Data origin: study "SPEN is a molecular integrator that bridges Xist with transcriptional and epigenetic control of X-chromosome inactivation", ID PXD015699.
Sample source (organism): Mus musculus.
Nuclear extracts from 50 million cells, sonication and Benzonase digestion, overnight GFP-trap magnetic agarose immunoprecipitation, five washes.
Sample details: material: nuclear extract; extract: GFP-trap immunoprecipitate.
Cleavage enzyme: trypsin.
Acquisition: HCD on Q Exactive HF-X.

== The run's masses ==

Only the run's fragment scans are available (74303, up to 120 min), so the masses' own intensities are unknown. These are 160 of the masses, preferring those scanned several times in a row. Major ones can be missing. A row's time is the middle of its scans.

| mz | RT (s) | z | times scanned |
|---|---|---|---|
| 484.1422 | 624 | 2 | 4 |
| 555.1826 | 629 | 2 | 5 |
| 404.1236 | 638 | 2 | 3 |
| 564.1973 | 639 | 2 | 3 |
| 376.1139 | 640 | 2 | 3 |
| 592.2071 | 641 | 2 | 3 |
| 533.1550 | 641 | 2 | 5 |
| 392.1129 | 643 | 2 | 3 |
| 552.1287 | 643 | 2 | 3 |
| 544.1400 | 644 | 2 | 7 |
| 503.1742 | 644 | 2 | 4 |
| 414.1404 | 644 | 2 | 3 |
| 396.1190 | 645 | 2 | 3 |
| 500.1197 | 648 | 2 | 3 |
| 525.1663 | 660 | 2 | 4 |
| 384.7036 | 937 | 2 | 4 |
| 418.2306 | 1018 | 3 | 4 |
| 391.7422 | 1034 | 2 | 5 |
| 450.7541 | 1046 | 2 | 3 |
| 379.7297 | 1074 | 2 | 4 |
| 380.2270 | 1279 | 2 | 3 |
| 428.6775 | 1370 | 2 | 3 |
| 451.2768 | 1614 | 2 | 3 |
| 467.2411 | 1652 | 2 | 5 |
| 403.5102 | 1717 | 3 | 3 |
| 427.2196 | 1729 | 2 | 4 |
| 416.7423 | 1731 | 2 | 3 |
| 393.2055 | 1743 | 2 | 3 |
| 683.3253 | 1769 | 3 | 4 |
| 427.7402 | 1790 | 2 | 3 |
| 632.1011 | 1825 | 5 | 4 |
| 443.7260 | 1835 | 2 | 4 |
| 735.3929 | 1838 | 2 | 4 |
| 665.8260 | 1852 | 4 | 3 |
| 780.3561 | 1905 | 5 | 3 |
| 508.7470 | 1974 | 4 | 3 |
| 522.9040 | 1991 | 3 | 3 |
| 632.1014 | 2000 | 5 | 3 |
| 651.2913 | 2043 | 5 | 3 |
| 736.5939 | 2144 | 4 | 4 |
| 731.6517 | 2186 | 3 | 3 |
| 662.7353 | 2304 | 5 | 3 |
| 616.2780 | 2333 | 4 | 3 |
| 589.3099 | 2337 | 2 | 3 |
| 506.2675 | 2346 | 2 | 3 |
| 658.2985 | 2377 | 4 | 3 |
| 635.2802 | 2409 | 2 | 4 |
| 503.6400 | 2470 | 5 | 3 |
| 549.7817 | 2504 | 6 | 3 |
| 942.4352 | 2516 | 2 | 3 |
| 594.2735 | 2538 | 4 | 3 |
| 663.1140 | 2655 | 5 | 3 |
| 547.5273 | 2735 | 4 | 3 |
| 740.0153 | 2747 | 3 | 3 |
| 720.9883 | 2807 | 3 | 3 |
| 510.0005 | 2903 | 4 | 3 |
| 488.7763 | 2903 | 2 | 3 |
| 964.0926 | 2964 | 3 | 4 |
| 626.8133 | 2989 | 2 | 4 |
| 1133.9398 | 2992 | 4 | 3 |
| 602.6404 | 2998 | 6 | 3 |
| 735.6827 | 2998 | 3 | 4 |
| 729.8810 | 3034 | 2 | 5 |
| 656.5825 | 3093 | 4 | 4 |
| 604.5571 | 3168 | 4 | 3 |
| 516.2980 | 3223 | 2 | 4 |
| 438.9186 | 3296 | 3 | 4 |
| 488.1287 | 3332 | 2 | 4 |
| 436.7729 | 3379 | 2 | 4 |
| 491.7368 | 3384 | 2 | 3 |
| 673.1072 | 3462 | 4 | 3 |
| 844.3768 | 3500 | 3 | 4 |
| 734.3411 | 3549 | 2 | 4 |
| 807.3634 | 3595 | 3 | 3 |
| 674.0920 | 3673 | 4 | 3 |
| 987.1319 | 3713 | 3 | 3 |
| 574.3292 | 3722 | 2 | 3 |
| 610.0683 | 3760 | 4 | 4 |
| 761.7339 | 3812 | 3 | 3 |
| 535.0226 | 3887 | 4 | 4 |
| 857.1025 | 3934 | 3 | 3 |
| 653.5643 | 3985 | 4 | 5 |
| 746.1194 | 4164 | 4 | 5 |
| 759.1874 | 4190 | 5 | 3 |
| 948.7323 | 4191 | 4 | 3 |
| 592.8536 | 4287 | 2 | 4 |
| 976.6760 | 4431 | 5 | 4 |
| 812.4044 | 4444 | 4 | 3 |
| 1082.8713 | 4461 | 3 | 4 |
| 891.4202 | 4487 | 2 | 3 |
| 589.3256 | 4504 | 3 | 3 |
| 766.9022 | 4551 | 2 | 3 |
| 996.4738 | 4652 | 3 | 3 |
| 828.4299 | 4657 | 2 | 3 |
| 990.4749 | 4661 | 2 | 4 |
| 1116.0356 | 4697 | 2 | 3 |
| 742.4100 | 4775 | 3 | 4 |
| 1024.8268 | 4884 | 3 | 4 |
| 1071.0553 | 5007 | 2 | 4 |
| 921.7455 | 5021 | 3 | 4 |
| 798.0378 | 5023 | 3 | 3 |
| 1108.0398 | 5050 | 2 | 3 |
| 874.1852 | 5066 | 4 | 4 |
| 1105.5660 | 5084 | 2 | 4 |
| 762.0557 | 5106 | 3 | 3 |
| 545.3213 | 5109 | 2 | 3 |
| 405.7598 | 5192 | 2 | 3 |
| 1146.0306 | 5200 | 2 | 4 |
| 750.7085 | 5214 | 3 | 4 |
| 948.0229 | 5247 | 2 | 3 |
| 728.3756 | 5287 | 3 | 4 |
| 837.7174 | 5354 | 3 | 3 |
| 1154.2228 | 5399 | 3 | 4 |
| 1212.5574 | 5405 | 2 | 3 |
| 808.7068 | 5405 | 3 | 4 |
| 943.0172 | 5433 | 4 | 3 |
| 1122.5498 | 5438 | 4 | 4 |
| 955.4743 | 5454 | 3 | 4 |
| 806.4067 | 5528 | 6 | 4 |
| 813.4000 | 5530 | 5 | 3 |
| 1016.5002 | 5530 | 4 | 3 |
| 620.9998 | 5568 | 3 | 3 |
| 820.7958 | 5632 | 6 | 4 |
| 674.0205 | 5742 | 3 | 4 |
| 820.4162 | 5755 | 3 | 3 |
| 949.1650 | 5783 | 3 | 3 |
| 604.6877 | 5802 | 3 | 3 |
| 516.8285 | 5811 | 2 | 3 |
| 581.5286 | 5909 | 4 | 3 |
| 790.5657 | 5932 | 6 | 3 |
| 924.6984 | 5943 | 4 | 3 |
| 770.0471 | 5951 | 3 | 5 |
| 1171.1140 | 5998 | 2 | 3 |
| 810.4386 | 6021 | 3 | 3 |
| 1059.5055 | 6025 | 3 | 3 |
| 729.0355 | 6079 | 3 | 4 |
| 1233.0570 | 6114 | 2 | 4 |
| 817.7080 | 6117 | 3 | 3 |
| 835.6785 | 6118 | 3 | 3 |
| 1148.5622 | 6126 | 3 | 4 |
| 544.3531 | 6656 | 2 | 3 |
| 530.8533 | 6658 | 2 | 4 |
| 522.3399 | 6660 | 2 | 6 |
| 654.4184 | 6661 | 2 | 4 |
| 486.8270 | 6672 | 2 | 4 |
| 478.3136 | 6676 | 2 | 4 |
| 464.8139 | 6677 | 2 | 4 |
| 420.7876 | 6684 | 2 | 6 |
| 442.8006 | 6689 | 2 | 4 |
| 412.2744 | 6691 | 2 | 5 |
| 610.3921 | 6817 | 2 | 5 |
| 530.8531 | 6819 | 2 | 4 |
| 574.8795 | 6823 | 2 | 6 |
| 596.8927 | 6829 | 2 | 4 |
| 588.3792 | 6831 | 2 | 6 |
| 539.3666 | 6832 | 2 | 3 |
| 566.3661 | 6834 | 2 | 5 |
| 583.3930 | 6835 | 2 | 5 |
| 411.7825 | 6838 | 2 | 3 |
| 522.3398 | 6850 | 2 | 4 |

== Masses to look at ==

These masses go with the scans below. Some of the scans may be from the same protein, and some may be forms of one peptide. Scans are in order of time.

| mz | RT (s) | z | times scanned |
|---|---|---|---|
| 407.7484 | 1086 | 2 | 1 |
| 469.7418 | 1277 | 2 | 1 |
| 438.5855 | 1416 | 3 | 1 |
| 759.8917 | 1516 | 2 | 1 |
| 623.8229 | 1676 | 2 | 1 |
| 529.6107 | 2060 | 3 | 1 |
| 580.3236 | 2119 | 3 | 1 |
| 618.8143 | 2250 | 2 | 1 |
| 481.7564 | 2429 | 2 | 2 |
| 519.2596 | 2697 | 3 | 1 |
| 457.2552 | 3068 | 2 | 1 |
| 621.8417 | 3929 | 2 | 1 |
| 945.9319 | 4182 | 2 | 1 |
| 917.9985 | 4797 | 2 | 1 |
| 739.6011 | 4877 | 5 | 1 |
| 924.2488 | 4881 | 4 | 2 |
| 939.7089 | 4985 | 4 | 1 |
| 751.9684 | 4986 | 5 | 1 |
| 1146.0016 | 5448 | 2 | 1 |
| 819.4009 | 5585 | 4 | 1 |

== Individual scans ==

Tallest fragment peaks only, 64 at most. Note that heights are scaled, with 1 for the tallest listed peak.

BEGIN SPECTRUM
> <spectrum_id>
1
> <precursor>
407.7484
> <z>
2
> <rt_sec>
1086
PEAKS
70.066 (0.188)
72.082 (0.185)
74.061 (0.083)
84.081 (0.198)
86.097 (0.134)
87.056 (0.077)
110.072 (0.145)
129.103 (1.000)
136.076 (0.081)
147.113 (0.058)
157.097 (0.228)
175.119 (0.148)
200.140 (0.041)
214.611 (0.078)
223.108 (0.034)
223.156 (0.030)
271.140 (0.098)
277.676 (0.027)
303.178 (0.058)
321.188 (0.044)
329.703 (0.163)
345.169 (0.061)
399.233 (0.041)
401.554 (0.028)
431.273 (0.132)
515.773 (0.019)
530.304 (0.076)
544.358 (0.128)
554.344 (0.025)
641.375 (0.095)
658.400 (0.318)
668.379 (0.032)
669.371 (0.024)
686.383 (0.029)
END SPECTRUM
Ion assignments: y1 at 147.113 | y3 at 431.273 | y4 at 544.358 | y5 at 658.400 | y5(2+) at 329.703 | b2 at 157.097 | b3 at 271.140 | b6 at 668.379 | y5-NH3 at 641.375 | y5-NH3(2+) at 321.188 | a2 at 129.103 | p-NH3(2+) at 399.233 | imm. V at 72.082 | imm. K-NH3 at 84.081 | imm. L/I at 86.097 | imm. N at 87.056
Peptide: GVNLQRK (confidence 95%)
Protein: WD repeat-containing protein 74 (Wdr74, Q8VCG3)

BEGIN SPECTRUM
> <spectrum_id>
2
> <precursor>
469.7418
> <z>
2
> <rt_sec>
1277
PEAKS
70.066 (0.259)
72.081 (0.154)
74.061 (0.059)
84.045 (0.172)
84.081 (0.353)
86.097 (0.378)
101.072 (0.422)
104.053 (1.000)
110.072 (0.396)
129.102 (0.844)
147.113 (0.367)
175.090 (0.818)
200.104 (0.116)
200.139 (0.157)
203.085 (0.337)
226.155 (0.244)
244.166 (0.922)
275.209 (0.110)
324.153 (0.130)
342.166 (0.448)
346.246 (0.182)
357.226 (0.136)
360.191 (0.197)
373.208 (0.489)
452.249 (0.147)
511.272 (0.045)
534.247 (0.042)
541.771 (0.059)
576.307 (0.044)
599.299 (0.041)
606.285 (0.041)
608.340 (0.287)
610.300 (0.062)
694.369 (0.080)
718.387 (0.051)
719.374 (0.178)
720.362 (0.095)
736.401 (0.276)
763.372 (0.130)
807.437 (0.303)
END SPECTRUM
Ion assignments: y1 at 147.113 | y2 at 275.209 | y3 at 346.246 | y5 at 608.340 | y6 at 736.401 | y7 at 807.437 | b2 at 203.085 | y1-H2O at 129.102 | y6-H2O at 718.387 | y6-NH3 at 719.374 | y6-NH3(2+) at 360.191 | a2 at 175.090 | imm. Q-NH3 at 84.045 | imm. K-NH3 at 84.081 | imm. Q at 101.072 | imm. M at 104.053
Peptide: MAQFDAKK (confidence 99%)
Protein: Elongation factor 1-gamma (Eef1g, Q9D8N0)

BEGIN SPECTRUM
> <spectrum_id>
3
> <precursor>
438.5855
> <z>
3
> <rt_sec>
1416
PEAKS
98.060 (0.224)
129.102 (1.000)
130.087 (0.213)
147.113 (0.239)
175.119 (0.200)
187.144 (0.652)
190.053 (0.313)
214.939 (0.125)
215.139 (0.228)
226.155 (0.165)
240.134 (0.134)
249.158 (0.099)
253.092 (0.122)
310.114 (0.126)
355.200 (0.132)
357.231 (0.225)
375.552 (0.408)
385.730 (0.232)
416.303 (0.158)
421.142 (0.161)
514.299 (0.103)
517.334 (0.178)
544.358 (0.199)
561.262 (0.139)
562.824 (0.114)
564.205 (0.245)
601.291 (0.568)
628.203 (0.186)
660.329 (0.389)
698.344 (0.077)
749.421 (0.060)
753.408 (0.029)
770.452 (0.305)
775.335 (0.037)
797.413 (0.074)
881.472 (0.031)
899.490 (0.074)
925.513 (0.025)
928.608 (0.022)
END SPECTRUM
Ion assignments: y1 at 147.113 | y4 at 517.334 | y6(2+) at 357.231 | b5 at 601.291 | b6 at 698.344 | b7 at 797.413 | b8 at 925.513 | y1-H2O at 129.102 | y1-NH3 at 130.087
Peptide: VERTDPVKIEK (confidence 99%)
Protein: Zinc finger protein 296 (Znf296, E9Q6W4)

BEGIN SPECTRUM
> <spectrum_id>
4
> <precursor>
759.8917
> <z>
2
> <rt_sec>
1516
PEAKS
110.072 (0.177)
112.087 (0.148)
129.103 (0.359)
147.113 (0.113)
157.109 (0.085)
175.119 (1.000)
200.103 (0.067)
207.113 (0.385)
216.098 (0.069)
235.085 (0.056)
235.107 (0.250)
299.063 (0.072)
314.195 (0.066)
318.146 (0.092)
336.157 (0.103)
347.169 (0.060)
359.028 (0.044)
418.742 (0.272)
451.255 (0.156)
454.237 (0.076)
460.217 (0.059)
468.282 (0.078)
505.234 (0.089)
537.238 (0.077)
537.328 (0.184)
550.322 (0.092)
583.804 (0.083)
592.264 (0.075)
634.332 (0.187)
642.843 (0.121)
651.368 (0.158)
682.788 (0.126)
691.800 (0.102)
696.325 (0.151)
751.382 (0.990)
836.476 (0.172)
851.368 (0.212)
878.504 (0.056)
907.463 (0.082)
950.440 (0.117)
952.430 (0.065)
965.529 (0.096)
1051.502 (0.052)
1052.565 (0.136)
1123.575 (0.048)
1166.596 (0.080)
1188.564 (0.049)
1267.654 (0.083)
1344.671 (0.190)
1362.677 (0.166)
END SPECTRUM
Ion assignments: y1 at 175.119 | y3 at 468.282 | y11(2+) at 642.843 | b2 at 235.107 | b3 at 336.157 | b5 at 537.238 | b9 at 952.430 | b10 at 1051.502 | b11 at 1188.564 | b12 at 1344.671 | y1-H2O at 157.109 | y2-NH3 at 314.195 | y3-NH3 at 451.255 | y4-NH3 at 550.322 | y5-NH3 at 651.368 | y7-NH3 at 878.504 | y8-NH3 at 965.529 | y9-NH3 at 1052.565 | y10-NH3 at 1166.596 | y10-NH3(2+) at 583.804 | y11-NH3 at 1267.654 | y11-NH3(2+) at 634.332 | b3-H2O at 318.146 | a2 at 207.113 | p-NH3(2+) at 751.382 | int TN at 216.098 | imm. H at 110.072 | imm. R-NH3 at 112.087
Peptide: SFTNSSNLTVHRR (confidence 99%)
Protein: Zinc finger protein 296 (Znf296, E9Q6W4)

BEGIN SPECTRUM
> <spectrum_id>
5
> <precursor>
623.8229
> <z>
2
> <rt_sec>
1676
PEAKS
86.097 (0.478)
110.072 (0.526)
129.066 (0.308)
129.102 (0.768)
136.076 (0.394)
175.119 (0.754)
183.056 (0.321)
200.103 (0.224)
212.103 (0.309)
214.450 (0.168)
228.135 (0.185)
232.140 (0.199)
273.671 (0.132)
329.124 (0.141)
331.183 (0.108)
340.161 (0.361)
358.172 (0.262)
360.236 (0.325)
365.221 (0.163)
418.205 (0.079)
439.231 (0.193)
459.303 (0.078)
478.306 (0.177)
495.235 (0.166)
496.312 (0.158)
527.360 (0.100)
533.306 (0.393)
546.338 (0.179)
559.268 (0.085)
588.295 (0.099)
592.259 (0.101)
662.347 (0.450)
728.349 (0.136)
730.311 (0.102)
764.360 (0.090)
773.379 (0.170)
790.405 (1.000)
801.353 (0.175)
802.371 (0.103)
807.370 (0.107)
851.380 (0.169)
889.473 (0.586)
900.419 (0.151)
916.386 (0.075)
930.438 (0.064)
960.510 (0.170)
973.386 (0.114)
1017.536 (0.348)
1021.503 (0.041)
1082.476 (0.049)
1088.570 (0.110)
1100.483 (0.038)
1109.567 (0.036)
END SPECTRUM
Ion assignments: y1 at 175.119 | y5 at 533.306 | y6 at 662.347 | y7 at 790.405 | y8 at 889.473 | y9 at 960.510 | y10 at 1017.536 | y11 at 1088.570 | b5 at 358.172 | y7-NH3 at 773.379 | b3-H2O at 212.103 | b5-H2O at 340.161 | b6-H2O at 439.231 | int AG at 129.066 | int AGA at 200.103 | int VQ at 228.135 | imm. L/I at 86.097
Peptide: GTAGAVQEGSITR (confidence 99%)
Protein: Nuclear receptor corepressor 1 (Ncor1, Q60974)

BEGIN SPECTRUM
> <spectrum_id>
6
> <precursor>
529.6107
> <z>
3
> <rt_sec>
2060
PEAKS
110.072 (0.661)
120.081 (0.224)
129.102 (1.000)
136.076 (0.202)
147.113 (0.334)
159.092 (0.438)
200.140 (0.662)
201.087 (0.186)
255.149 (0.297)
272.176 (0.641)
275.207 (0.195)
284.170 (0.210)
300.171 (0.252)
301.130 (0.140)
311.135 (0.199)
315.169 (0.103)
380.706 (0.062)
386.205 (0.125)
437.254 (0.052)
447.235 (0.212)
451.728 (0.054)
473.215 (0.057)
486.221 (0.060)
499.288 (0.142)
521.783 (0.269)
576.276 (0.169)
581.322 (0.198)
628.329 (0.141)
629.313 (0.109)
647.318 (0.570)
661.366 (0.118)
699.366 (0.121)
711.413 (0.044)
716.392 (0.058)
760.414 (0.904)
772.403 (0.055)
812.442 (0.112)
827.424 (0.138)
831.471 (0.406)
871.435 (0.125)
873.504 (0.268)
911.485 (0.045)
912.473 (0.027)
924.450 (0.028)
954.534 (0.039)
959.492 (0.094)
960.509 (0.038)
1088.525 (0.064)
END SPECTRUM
Ion assignments: y1 at 147.113 | y2 at 284.170 | y3 at 447.235 | y4 at 576.276 | y5 at 647.318 | y6 at 760.414 | y6(2+) at 380.706 | y8 at 959.492 | y9 at 1088.525 | b3 at 315.169 | b4 at 386.205 | b5 at 499.288 | b6 at 628.329 | b7 at 699.366 | b8 at 827.424 | y1-H2O at 129.102 | y5-H2O at 629.313 | y7-NH3 at 871.435 | int EA at 201.087 | int YH at 301.130 | imm. H at 110.072 | imm. Y at 136.076
Peptide: GKEAIEAQLAEYHK (confidence 99%)
Protein: Kinetochore protein NDC80 homolog (Ndc80, Q9D0F1)

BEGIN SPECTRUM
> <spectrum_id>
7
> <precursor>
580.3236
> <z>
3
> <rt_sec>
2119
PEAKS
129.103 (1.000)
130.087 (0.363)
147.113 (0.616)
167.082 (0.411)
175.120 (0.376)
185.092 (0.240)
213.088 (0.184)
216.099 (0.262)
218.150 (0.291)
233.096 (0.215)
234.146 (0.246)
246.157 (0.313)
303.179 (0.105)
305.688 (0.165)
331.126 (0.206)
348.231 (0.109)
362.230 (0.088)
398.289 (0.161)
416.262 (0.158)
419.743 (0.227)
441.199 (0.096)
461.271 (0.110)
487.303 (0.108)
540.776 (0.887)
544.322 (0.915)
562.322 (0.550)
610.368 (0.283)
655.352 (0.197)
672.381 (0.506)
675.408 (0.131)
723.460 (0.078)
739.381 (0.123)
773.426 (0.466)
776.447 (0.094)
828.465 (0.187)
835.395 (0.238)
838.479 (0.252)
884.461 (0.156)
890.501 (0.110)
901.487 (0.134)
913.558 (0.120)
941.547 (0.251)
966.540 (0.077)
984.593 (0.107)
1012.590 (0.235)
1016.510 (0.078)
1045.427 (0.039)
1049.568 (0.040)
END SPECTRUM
Ion assignments: y1 at 175.120 | y2 at 303.179 | y3 at 416.262 | y4 at 487.303 | y5 at 544.322 | y6 at 672.381 | y7 at 773.426 | y8 at 901.487 | y9 at 1016.510 | b3 at 398.289 | b5 at 610.368 | b5(2+) at 305.688 | b6(2+) at 362.230 | b7 at 838.479 | b7(2+) at 419.743 | b8 at 966.540 | y6-NH3 at 655.352 | y8-NH3 at 884.461 | b9-H2O at 1049.568 | int PDLD at 441.199
Peptide: RKLPDLDQTQGALQR (confidence 99%)
Protein: WD repeat-containing protein 74 (Wdr74, Q8VCG3)
Likely co-fragmented peptide: EMTNDEKNTITNLSK (3+, m/z 579.95): y1 at 147.113 | y2 at 234.146 | y4 at 461.271 | y5 at 562.322 | y6 at 675.408 | y7 at 776.447 | y8 at 890.501

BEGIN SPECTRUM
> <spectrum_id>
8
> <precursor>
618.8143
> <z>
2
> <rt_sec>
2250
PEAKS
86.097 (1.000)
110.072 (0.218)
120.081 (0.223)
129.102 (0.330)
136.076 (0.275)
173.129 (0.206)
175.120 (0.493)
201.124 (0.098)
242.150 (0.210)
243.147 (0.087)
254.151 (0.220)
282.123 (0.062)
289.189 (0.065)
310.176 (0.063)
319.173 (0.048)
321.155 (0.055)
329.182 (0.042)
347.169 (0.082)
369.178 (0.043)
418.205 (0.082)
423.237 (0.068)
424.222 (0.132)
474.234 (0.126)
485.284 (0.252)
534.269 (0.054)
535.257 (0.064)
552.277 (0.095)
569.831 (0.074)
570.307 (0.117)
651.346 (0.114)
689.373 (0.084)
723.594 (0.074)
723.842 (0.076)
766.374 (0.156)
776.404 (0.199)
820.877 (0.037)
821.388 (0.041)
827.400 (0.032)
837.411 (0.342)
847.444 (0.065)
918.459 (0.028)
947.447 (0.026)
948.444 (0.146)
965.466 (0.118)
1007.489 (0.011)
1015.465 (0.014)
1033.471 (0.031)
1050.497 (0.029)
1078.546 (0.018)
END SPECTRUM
Ion assignments: y2 at 310.176 | y3 at 424.222 | y4 at 552.277 | y5 at 651.346 | y6 at 766.374 | y7 at 837.411 | y8 at 965.466 | y9 at 1078.546 | y1-H2O at 129.102 | y4-H2O at 534.269 | y4-NH3 at 535.257 | y8-NH3 at 948.444 | y8-H2O(2+) at 474.234 | b3-H2O at 254.151 | int SL-CO at 173.129 | int SL at 201.124 | int LQ at 242.150 | int SLQ at 329.182 | imm. L/I at 86.097 | imm. Y at 136.076
Peptide: ASLQADVQNYK (confidence 99%)
Protein: Kinetochore protein NDC80 homolog (Ndc80, Q9D0F1)

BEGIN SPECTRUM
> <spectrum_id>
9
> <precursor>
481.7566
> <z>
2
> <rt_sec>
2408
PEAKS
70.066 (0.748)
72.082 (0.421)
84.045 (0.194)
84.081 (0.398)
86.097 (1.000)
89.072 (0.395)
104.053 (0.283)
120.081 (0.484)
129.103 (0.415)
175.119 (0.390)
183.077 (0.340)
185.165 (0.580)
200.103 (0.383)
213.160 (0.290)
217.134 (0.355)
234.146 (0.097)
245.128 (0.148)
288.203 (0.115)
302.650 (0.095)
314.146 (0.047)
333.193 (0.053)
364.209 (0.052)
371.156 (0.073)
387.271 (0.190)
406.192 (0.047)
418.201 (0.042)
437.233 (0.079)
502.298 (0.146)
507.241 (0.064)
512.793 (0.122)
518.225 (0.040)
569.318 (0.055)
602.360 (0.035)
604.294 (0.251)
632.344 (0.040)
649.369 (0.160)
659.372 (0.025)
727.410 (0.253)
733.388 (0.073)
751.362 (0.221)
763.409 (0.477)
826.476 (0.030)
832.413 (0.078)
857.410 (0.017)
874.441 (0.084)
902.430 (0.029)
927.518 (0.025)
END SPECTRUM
Ion assignments: y1 at 175.119 | y2 at 288.203 | y3 at 387.271 | y4 at 502.298 | y5 at 649.369 | y6 at 763.409 | b2 at 200.103 | b3 at 314.146 | y5-NH3 at 632.344 | y7-NH3 at 874.441 | y7-H2O(2+) at 437.233 | b2-NH3 at 183.077 | int VI-CO at 185.165 | int VI at 213.160 | imm. V at 72.082 | imm. Q-NH3 at 84.045 | imm. L/I at 86.097 | imm. F at 120.081
Peptide: AQNFDVIR (confidence 99%)
Protein: Dystrobrevin beta (Dtnb, O70585)

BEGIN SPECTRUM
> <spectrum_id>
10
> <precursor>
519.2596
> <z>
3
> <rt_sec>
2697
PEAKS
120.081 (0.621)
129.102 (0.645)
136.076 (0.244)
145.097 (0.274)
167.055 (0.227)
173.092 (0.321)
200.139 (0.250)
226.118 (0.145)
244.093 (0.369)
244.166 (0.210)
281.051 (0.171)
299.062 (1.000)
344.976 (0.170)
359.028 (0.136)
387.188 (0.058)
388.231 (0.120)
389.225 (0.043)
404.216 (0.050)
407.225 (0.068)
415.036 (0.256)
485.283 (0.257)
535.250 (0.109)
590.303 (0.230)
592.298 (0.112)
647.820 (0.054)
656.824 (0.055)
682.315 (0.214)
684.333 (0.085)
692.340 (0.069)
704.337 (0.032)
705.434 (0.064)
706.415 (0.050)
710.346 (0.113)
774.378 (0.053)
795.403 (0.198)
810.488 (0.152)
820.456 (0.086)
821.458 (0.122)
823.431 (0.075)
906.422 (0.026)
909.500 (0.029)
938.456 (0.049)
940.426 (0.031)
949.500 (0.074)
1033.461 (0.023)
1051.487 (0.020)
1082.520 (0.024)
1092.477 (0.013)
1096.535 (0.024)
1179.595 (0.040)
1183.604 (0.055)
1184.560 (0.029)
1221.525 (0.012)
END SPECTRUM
Ion assignments: y2 at 244.166 | y3 at 407.225 | y6 at 705.434 | y7 at 820.456 | y8 at 949.500 | y10 at 1183.604 | y10(2+) at 592.298 | y11(2+) at 656.824 | y12(2+) at 692.340 | b2 at 173.092 | y1-H2O at 129.102 | y11-H2O(2+) at 647.820 | b3-H2O at 226.118 | a2 at 145.097 | imm. F at 120.081 | imm. Y at 136.076
Peptide: ATAESFEDGLKYPK (confidence 99%)
Protein: Nuclear receptor corepressor 1 (Ncor1, Q60974)

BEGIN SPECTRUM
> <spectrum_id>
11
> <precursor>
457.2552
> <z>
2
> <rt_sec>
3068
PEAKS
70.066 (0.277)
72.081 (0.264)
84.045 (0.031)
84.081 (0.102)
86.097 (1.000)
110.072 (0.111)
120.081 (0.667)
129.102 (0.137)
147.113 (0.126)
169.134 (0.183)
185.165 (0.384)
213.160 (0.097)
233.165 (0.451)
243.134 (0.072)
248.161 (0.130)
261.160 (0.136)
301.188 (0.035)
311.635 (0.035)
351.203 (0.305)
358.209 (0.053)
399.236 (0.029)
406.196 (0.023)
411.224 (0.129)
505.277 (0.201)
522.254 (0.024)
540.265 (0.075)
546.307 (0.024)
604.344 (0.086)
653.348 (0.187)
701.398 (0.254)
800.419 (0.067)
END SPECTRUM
Ion assignments: y1 at 147.113 | y2 at 248.161 | y3 at 411.224 | y4 at 540.265 | y5 at 653.348 | y6 at 800.419 | b2 at 261.160 | y1-H2O at 129.102 | y4-H2O at 522.254 | a2 at 233.165 | int LE at 243.134 | int LEY at 406.196 | imm. E-H2O at 84.045 | imm. K-NH3 at 84.081 | imm. L/I at 86.097 | imm. F at 120.081
Peptide: LFLEYTK (confidence 99%)
Protein: Kinetochore protein NDC80 homolog (Ndc80, Q9D0F1)
Likely co-fragmented peptide: VLPVFGGPK (2+, m/z 457.28): b2 at 213.160 | y3 at 301.188 | y4 at 358.209 | y5 at 505.277 | y6 at 604.344 | y7 at 701.398

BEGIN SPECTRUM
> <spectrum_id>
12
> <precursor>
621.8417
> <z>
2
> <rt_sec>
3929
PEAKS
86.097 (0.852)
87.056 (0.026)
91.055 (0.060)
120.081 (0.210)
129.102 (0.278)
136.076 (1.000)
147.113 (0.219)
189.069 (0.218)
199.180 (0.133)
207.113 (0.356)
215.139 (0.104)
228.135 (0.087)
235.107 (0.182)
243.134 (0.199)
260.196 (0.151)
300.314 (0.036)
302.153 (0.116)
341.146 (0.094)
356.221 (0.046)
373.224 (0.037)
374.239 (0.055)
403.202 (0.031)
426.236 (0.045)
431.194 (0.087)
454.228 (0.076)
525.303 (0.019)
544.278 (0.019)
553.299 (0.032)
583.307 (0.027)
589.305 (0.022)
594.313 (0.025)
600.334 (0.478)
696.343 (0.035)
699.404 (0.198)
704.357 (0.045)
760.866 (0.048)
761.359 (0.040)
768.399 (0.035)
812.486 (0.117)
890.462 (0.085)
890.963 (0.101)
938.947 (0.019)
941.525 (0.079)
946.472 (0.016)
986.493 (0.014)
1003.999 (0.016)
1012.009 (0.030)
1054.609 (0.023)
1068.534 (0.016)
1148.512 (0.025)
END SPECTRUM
Ion assignments: y1 at 147.113 | y2 at 260.196 | y3 at 374.239 | y5 at 600.334 | y6 at 699.404 | y7 at 812.486 | y8 at 941.525 | y9 at 1054.609 | b2 at 189.069 | b3 at 302.153 | b4 at 431.194 | b5 at 544.278 | y1-H2O at 129.102 | y5-NH3 at 583.307 | a4 at 403.202 | int LE-CO at 215.139 | int NI at 228.135 | int LE at 243.134 | int PEN at 341.146 | int PENI at 454.228 | imm. L/I at 86.097 | imm. N at 87.056
Peptide: GMLEIVPENIK (confidence 99%)
Protein: Nuclear receptor corepressor 1 (Ncor1, Q60974)

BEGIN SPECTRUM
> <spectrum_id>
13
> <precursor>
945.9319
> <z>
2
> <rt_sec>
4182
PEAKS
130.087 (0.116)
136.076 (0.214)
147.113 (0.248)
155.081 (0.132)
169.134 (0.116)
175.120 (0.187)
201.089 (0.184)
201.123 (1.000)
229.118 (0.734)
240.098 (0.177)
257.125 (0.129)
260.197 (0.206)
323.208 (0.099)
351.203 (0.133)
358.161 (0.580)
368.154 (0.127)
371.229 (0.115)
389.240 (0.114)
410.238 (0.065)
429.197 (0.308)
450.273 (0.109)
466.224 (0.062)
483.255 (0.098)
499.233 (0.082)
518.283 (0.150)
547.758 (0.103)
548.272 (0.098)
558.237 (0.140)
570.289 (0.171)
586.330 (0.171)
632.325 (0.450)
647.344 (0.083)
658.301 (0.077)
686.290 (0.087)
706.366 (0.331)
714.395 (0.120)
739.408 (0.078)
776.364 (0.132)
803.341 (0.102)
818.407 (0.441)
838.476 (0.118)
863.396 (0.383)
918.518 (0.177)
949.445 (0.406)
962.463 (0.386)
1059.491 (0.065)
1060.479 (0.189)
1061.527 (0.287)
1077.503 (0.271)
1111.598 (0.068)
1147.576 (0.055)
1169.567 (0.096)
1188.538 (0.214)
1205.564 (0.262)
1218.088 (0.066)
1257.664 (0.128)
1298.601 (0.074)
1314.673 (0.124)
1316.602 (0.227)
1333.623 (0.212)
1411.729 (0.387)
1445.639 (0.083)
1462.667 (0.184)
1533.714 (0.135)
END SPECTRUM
Ion assignments: y1 at 147.113 | y2 at 260.197 | y3 at 389.240 | y4 at 518.283 | y5 at 632.325 | y6 at 818.407 | y7 at 949.445 | y8 at 1077.503 | y9 at 1205.564 | y10 at 1333.623 | y11 at 1462.667 | y12 at 1533.714 | b2 at 229.118 | b3 at 358.161 | b4 at 429.197 | b5 at 558.237 | y1-NH3 at 130.087 | y3-H2O at 371.229 | y7-H2O(2+) at 466.224 | y8-H2O at 1059.491 | y8-NH3 at 1060.479 | y9-NH3 at 1188.538 | y10-NH3 at 1316.602 | y11-NH3 at 1445.639 | a2 at 201.123 | int QQ at 257.125
Peptide: DLEAEQQQMWNEELK (confidence 99%)
Protein: Kinetochore protein NDC80 homolog (Ndc80, Q9D0F1)
Likely co-fragmented peptide: LVNTLNTVPSLGQSPGPVVVSNNSSAQR (3+, m/z 945.84): y1 at 175.120 | y7 at 776.364 | y8 at 863.396 | y9 at 962.463 | y10 at 1061.527 | y13 at 1314.673 | y14 at 1411.729

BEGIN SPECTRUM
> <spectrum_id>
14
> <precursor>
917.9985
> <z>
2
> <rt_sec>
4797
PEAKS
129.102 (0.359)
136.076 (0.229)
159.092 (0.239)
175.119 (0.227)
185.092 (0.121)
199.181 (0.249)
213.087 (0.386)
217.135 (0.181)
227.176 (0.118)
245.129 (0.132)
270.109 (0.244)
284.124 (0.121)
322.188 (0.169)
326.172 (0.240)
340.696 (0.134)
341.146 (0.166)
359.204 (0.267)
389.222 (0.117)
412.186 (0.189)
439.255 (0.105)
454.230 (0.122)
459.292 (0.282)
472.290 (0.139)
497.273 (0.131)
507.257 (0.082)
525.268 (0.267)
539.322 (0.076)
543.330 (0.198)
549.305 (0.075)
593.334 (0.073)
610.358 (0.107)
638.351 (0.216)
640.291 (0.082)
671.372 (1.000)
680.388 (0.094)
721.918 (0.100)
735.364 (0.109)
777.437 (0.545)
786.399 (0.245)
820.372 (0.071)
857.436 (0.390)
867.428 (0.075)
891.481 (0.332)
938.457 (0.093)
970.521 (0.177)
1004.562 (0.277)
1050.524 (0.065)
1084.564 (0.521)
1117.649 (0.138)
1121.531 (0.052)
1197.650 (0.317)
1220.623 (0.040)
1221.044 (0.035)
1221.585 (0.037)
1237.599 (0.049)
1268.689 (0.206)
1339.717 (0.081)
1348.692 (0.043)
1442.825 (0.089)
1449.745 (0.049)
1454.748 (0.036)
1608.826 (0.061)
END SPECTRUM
Ion assignments: y5 at 459.292 | y7 at 671.372 | y8 at 786.399 | y9 at 857.436 | y10 at 970.521 | y11 at 1084.564 | y12 at 1197.650 | y13 at 1268.689 | y14 at 1339.717 | y15 at 1454.748 | y17 at 1608.826 | b2 at 227.176 | b7 at 638.351 | y1-H2O at 129.102 | b6-H2O at 549.305 | a2 at 199.181 | a7 at 610.358 | int GPD at 270.109 | int PDA at 284.124 | int GPDA at 341.146 | int PDGAL at 454.230 | int PDGALA at 525.268
Peptide: LLGPDAAINLADPDGALAK (confidence 99%)
Protein: Dynactin subunit 2 (Dctn2, Q99KJ8)

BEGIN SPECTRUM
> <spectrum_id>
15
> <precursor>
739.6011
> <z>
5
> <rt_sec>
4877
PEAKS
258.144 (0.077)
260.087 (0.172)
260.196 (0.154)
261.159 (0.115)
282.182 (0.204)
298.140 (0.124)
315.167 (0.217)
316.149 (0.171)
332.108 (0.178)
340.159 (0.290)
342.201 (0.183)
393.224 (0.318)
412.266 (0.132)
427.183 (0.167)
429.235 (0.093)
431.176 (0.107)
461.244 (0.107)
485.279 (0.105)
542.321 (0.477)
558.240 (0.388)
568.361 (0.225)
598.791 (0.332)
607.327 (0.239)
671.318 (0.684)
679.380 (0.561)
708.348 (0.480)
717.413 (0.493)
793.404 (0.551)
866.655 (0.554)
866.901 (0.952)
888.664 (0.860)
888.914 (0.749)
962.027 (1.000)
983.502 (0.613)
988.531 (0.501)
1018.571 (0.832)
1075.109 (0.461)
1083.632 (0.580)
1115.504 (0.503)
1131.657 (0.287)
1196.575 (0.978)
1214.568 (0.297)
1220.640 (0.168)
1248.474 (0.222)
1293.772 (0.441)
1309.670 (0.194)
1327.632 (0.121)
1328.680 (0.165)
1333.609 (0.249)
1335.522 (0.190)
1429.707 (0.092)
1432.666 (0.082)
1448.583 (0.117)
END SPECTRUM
Ion assignments: y3 at 412.266 | y5 at 568.361 | y10 at 1083.632 | y10(2+) at 542.321 | y12 at 1293.772 | y18(2+) at 962.027 | y19(2+) at 1018.571 | y19(3+) at 679.380 | y20(2+) at 1075.109 | y21(2+) at 1131.657 | b13 at 1333.609 | b14 at 1432.666 | y9-NH3(2+) at 485.279 | int LDS-H2O at 298.140 | int LDS at 316.149 | int DSE at 332.108 | int ILD at 342.201 | int ILDS at 429.235 | int DSEV at 431.176
Peptide: AFPGGQSMILDSEVLLIDNNTGKPLPFGTLGVHKK (confidence 90%)
Protein: DNA ligase 3 (Lig3, P97386)

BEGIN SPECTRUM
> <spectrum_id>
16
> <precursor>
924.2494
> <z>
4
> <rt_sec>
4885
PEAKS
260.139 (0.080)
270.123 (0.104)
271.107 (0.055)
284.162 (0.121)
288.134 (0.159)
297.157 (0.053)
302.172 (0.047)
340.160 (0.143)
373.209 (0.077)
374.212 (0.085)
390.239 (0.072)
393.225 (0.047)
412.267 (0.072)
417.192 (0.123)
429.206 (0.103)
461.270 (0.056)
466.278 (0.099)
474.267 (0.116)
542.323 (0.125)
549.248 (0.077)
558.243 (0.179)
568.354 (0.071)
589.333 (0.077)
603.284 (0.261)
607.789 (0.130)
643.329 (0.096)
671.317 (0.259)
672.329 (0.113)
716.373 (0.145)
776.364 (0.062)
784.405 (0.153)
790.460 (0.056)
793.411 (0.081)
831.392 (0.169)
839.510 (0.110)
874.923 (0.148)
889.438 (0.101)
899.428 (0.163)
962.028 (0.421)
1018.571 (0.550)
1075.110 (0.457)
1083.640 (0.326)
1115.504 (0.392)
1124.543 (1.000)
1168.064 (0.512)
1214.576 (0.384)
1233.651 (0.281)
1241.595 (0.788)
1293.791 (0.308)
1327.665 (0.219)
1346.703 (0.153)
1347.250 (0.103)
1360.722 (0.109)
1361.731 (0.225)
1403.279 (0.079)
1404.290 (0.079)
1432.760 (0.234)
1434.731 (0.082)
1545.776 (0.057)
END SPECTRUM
The same neutral mass as scan 15, in a different charge state and at about the same time. Recurring here: that scan's y3, y5, y10, y10(2+), y12, y18(2+), y19(2+) and y20(2+).
Ion assignments: y3 at 412.267 | y5 at 568.354 | y8 at 839.510 | y10 at 1083.640 | y10(2+) at 542.323 | y12 at 1293.791 | y15(2+) at 790.460 | y18(2+) at 962.028 | y19(2+) at 1018.571 | y20(2+) at 1075.110 | y26(2+) at 1403.279 | b9 at 889.438 | b15 at 1545.776 | int PGGQ at 340.160
Peptide: AFPGGQSMILDSEVLLIDNNTGKPLPFGTLGVHKK (confidence 90%)
Protein: DNA ligase 3 (Lig3, P97386)

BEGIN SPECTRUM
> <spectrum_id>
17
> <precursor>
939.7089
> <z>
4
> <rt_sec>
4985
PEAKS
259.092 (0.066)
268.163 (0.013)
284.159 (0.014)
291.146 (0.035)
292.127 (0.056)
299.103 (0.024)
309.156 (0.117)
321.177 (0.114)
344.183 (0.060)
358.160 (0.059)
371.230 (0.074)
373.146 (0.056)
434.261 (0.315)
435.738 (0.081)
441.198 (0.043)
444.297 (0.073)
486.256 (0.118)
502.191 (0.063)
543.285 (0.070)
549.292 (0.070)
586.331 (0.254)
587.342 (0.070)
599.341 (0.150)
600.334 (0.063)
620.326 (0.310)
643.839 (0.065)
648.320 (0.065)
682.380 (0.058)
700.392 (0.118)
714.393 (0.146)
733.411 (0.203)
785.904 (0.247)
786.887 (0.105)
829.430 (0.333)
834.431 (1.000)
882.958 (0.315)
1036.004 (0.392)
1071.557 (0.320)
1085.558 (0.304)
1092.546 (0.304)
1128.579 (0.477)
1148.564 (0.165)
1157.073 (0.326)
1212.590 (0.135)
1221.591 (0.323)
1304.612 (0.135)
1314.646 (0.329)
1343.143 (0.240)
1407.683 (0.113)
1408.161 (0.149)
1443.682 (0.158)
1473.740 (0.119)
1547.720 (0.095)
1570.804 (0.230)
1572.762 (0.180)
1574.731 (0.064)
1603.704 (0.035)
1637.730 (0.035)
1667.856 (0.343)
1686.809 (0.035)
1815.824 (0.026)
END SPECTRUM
Ion assignments: y3 at 321.177 | y4 at 434.261 | y5 at 549.292 | y6 at 620.326 | y7 at 733.411 | y8(2+) at 435.738 | y10 at 1085.558 | y10(2+) at 543.285 | y18(2+) at 1036.004 | y19(2+) at 1092.546 | y20(2+) at 1157.073 | y21(2+) at 1221.591 | y23(2+) at 1343.143 | b3 at 371.230 | b4 at 486.256 | b5 at 599.341 | b6 at 700.392 | b7 at 829.430 | b9 at 1071.557 | b10 at 1128.579 | b11 at 1314.646 | b12 at 1443.682 | b13 at 1572.762 | b13(2+) at 786.887 | y20-NH3(2+) at 1148.564 | y21-H2O(2+) at 1212.590 | b6-H2O at 682.380 | int EE at 259.092 | int LTE at 344.183 | int IED at 358.160 | int EGWE at 502.191
Peptide: KIEDLTELEGWEELEDNEKEQISQHIADLSSK (confidence 99%)
Protein: DNA ligase 3 (Lig3, P97386)

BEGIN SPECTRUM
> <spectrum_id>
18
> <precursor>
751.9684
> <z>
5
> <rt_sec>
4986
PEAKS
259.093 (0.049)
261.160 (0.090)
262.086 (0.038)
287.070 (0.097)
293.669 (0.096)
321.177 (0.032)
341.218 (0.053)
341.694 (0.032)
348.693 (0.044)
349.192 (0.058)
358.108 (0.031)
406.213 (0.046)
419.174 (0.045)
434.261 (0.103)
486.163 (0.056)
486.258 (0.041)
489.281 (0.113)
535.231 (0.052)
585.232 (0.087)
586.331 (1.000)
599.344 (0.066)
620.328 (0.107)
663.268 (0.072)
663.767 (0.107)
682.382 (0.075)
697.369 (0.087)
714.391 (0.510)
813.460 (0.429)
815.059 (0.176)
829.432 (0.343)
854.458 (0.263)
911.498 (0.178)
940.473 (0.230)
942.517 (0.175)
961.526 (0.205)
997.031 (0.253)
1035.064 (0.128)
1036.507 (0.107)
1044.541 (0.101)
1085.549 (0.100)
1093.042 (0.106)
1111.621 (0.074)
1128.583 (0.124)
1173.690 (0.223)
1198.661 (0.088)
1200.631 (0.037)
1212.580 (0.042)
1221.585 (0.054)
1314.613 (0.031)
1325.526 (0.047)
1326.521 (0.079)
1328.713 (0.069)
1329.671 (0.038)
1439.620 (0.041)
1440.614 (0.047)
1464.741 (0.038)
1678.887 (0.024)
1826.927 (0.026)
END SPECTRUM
Same neutral mass as scan 17, in a different charge state and at about the same time. Recurring here: that scan's b5, b7, b10, y3, y4, y6, y10 and y21(2+).
Ion assignments: y3 at 321.177 | y4 at 434.261 | y6 at 620.328 | y10 at 1085.549 | y16 at 1826.927 | y21(2+) at 1221.585 | y22(2+) at 1314.613 | b4 at 486.258 | b5 at 599.344 | b7 at 829.432 | b8 at 942.517 | b10 at 1128.583 | y21-H2O(2+) at 1212.580 | b6-H2O at 682.382 | b6-H2O(2+) at 341.694 | b7-H2O(2+) at 406.213
Peptide: KIEDLTELEGWEELEDNEKEQISQHIADLSSK (confidence 90%)
Protein: DNA ligase 3 (Lig3, P97386)

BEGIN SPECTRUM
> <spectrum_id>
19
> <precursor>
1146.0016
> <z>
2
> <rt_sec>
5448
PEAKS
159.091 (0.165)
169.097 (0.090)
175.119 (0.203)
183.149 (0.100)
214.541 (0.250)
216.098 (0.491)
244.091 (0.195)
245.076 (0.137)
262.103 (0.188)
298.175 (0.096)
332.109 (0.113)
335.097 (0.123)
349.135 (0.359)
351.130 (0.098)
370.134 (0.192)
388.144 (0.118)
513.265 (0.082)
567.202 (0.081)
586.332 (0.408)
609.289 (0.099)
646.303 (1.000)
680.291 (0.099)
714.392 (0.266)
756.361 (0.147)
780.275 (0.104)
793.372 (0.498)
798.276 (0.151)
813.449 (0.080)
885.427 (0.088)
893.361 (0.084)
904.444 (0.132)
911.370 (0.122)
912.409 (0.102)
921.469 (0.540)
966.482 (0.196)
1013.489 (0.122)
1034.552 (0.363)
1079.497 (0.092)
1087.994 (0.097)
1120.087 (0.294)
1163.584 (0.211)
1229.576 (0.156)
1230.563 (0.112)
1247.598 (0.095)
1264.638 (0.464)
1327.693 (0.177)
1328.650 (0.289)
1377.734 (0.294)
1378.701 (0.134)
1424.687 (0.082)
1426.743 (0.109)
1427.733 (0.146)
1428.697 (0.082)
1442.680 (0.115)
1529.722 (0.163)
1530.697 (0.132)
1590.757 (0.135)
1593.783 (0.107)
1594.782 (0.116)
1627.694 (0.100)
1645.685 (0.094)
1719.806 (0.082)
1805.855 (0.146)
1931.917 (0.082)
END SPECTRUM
Ion assignments: y2 at 262.103 | y3 at 349.135 | y6 at 646.303 | y7 at 793.372 | y8 at 921.469 | y9 at 1034.552 | y10 at 1163.584 | y11 at 1264.638 | y12 at 1377.734 | y14 at 1593.783 | y16 at 1805.855 | b15 at 1645.685 | b20(2+) at 1079.497 | y2-H2O at 244.091 | y2-NH3 at 245.076 | y3-NH3 at 332.109 | y8-NH3 at 904.444 | y11-NH3 at 1247.598 | b5-H3PO4 at 388.144 | b15-H2O at 1627.694 | b19-H3PO4 at 1931.917 | b19-H3PO4(2+) at 966.482 | int SQ at 216.098 | int PSI at 298.175 | int PSISQ at 513.265 | y14+i at 1594.782
Peptide: SGSSS[Phospho]PDSEITELKFPSISQD (confidence 70%); SGSS[Phospho]SPDSEITELKFPSISQD (confidence 20%); SGS[Phospho]SSPDSEITELKFPSISQD (confidence 5%)
The doubt is over which residue is modified.
Protein: CTP synthase 1 (Ctps1, P70698)

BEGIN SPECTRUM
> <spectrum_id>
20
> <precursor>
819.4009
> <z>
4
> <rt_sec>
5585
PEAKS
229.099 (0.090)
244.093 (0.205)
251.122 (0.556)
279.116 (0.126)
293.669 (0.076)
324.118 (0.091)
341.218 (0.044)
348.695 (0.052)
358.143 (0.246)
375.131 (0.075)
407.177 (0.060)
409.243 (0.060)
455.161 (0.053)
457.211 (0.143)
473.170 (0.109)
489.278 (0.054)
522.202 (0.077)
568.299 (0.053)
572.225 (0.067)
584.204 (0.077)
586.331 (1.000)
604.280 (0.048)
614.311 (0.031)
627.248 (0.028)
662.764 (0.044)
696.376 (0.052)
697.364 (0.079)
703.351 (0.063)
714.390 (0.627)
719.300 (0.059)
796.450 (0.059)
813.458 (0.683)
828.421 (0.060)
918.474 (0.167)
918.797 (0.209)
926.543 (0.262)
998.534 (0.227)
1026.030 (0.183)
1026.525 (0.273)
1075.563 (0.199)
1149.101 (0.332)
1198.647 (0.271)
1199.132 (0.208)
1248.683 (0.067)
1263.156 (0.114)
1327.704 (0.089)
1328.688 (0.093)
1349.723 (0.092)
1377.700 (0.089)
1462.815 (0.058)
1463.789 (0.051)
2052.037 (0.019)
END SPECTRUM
Ion assignments: y3 at 409.243 | y6 at 828.421 | y8 at 998.534 | y9(2+) at 568.299 | y10 at 1248.683 | y11 at 1349.723 | y12 at 1462.815 | y17(2+) at 1026.030 | y18(2+) at 1075.563 | y19(2+) at 1149.101 | y20(2+) at 1198.647 | y21(2+) at 1263.156 | y22(2+) at 1328.688 | y23(3+) at 918.474 | b2 at 279.116 | b3 at 407.177 | b4 at 522.202 | a2 at 251.122 | int PME at 358.143 | int PMEV at 457.211 | int DPME at 473.170 | int PMEVF at 604.280 | int PMEVFV at 703.351 | y17(2+)+i at 1026.525
Peptide: FMQDPMEVFVDDETKLTLHGLQQYYVK (confidence 99%)
Protein: ATP-dependent RNA helicase DDX39A (Ddx39a, Q8VDW0)

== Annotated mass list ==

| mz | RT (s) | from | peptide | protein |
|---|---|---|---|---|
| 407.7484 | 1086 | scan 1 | GVNLQRK | Wdr74 |
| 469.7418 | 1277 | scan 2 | MAQFDAKK | Eef1g |
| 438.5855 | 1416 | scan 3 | VERTDPVKIEK | Znf296 |
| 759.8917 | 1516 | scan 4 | SFTNSSNLTVHRR | Znf296 |
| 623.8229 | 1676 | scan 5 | GTAGAVQEGSITR | Ncor1 |
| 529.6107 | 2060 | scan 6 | GKEAIEAQLAEYHK | Ndc80 |
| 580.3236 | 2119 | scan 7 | RKLPDLDQTQGALQR | Wdr74 |
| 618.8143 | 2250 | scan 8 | ASLQADVQNYK | Ndc80 |
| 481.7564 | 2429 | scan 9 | AQNFDVIR | Dtnb |
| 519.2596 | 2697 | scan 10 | ATAESFEDGLKYPK | Ncor1 |
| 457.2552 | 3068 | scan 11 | LFLEYTK | Ndc80 |
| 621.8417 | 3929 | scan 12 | GMLEIVPENIK | Ncor1 |
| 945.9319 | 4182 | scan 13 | DLEAEQQQMWNEELK | Ndc80 |
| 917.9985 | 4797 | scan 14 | LLGPDAAINLADPDGALAK | Dctn2 |
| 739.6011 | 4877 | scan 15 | AFPGGQSMILDSEVLLIDNNTGKPLPFGTLGVHKK | Lig3 |
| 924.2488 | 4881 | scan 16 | AFPGGQSMILDSEVLLIDNNTGKPLPFGTLGVHKK | Lig3 |
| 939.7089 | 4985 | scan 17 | KIEDLTELEGWEELEDNEKEQISQHIADLSSK | Lig3 |
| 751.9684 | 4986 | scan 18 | KIEDLTELEGWEELEDNEKEQISQHIADLSSK | Lig3 |
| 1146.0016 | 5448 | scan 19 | SGSSS[Phospho]PDSEITELKFPSISQD (site uncertain) | Ctps1 |
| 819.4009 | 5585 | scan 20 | FMQDPMEVFVDDETKLTLHGLQQYYVK | Ddx39a |

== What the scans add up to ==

- Scans 1 and 7: 2 peptides of WD repeat-containing protein 74 (Wdr74, Q8VCG3). These scans cover residues 22-28 and 358-372 of its 384 residues.
- Scans 3 and 4: 2 peptides of Zinc finger protein 296 (Znf296, E9Q6W4). These scans cover residues 339-349 and 368-380 of its 445 residues.
- Scans 5, 10 and 12: 3 peptides of Nuclear receptor corepressor 1 (Ncor1, Q60974). These scans cover residues 1145-1157, 1314-1327 and 1427-1437 of its 2453 residues.
- Scans 6, 8, 11 and 13: 4 peptides of Kinetochore protein NDC80 homolog (Ndc80, Q9D0F1). These scans cover residues 224-230, 301-311, 386-400 and 404-417 of its 642 residues.
- Scans 15, 16, 17 and 18: 2 peptides of DNA ligase 3 (Lig3, P97386). These scans cover residues 157-188 and 553-587 of its 1015 residues.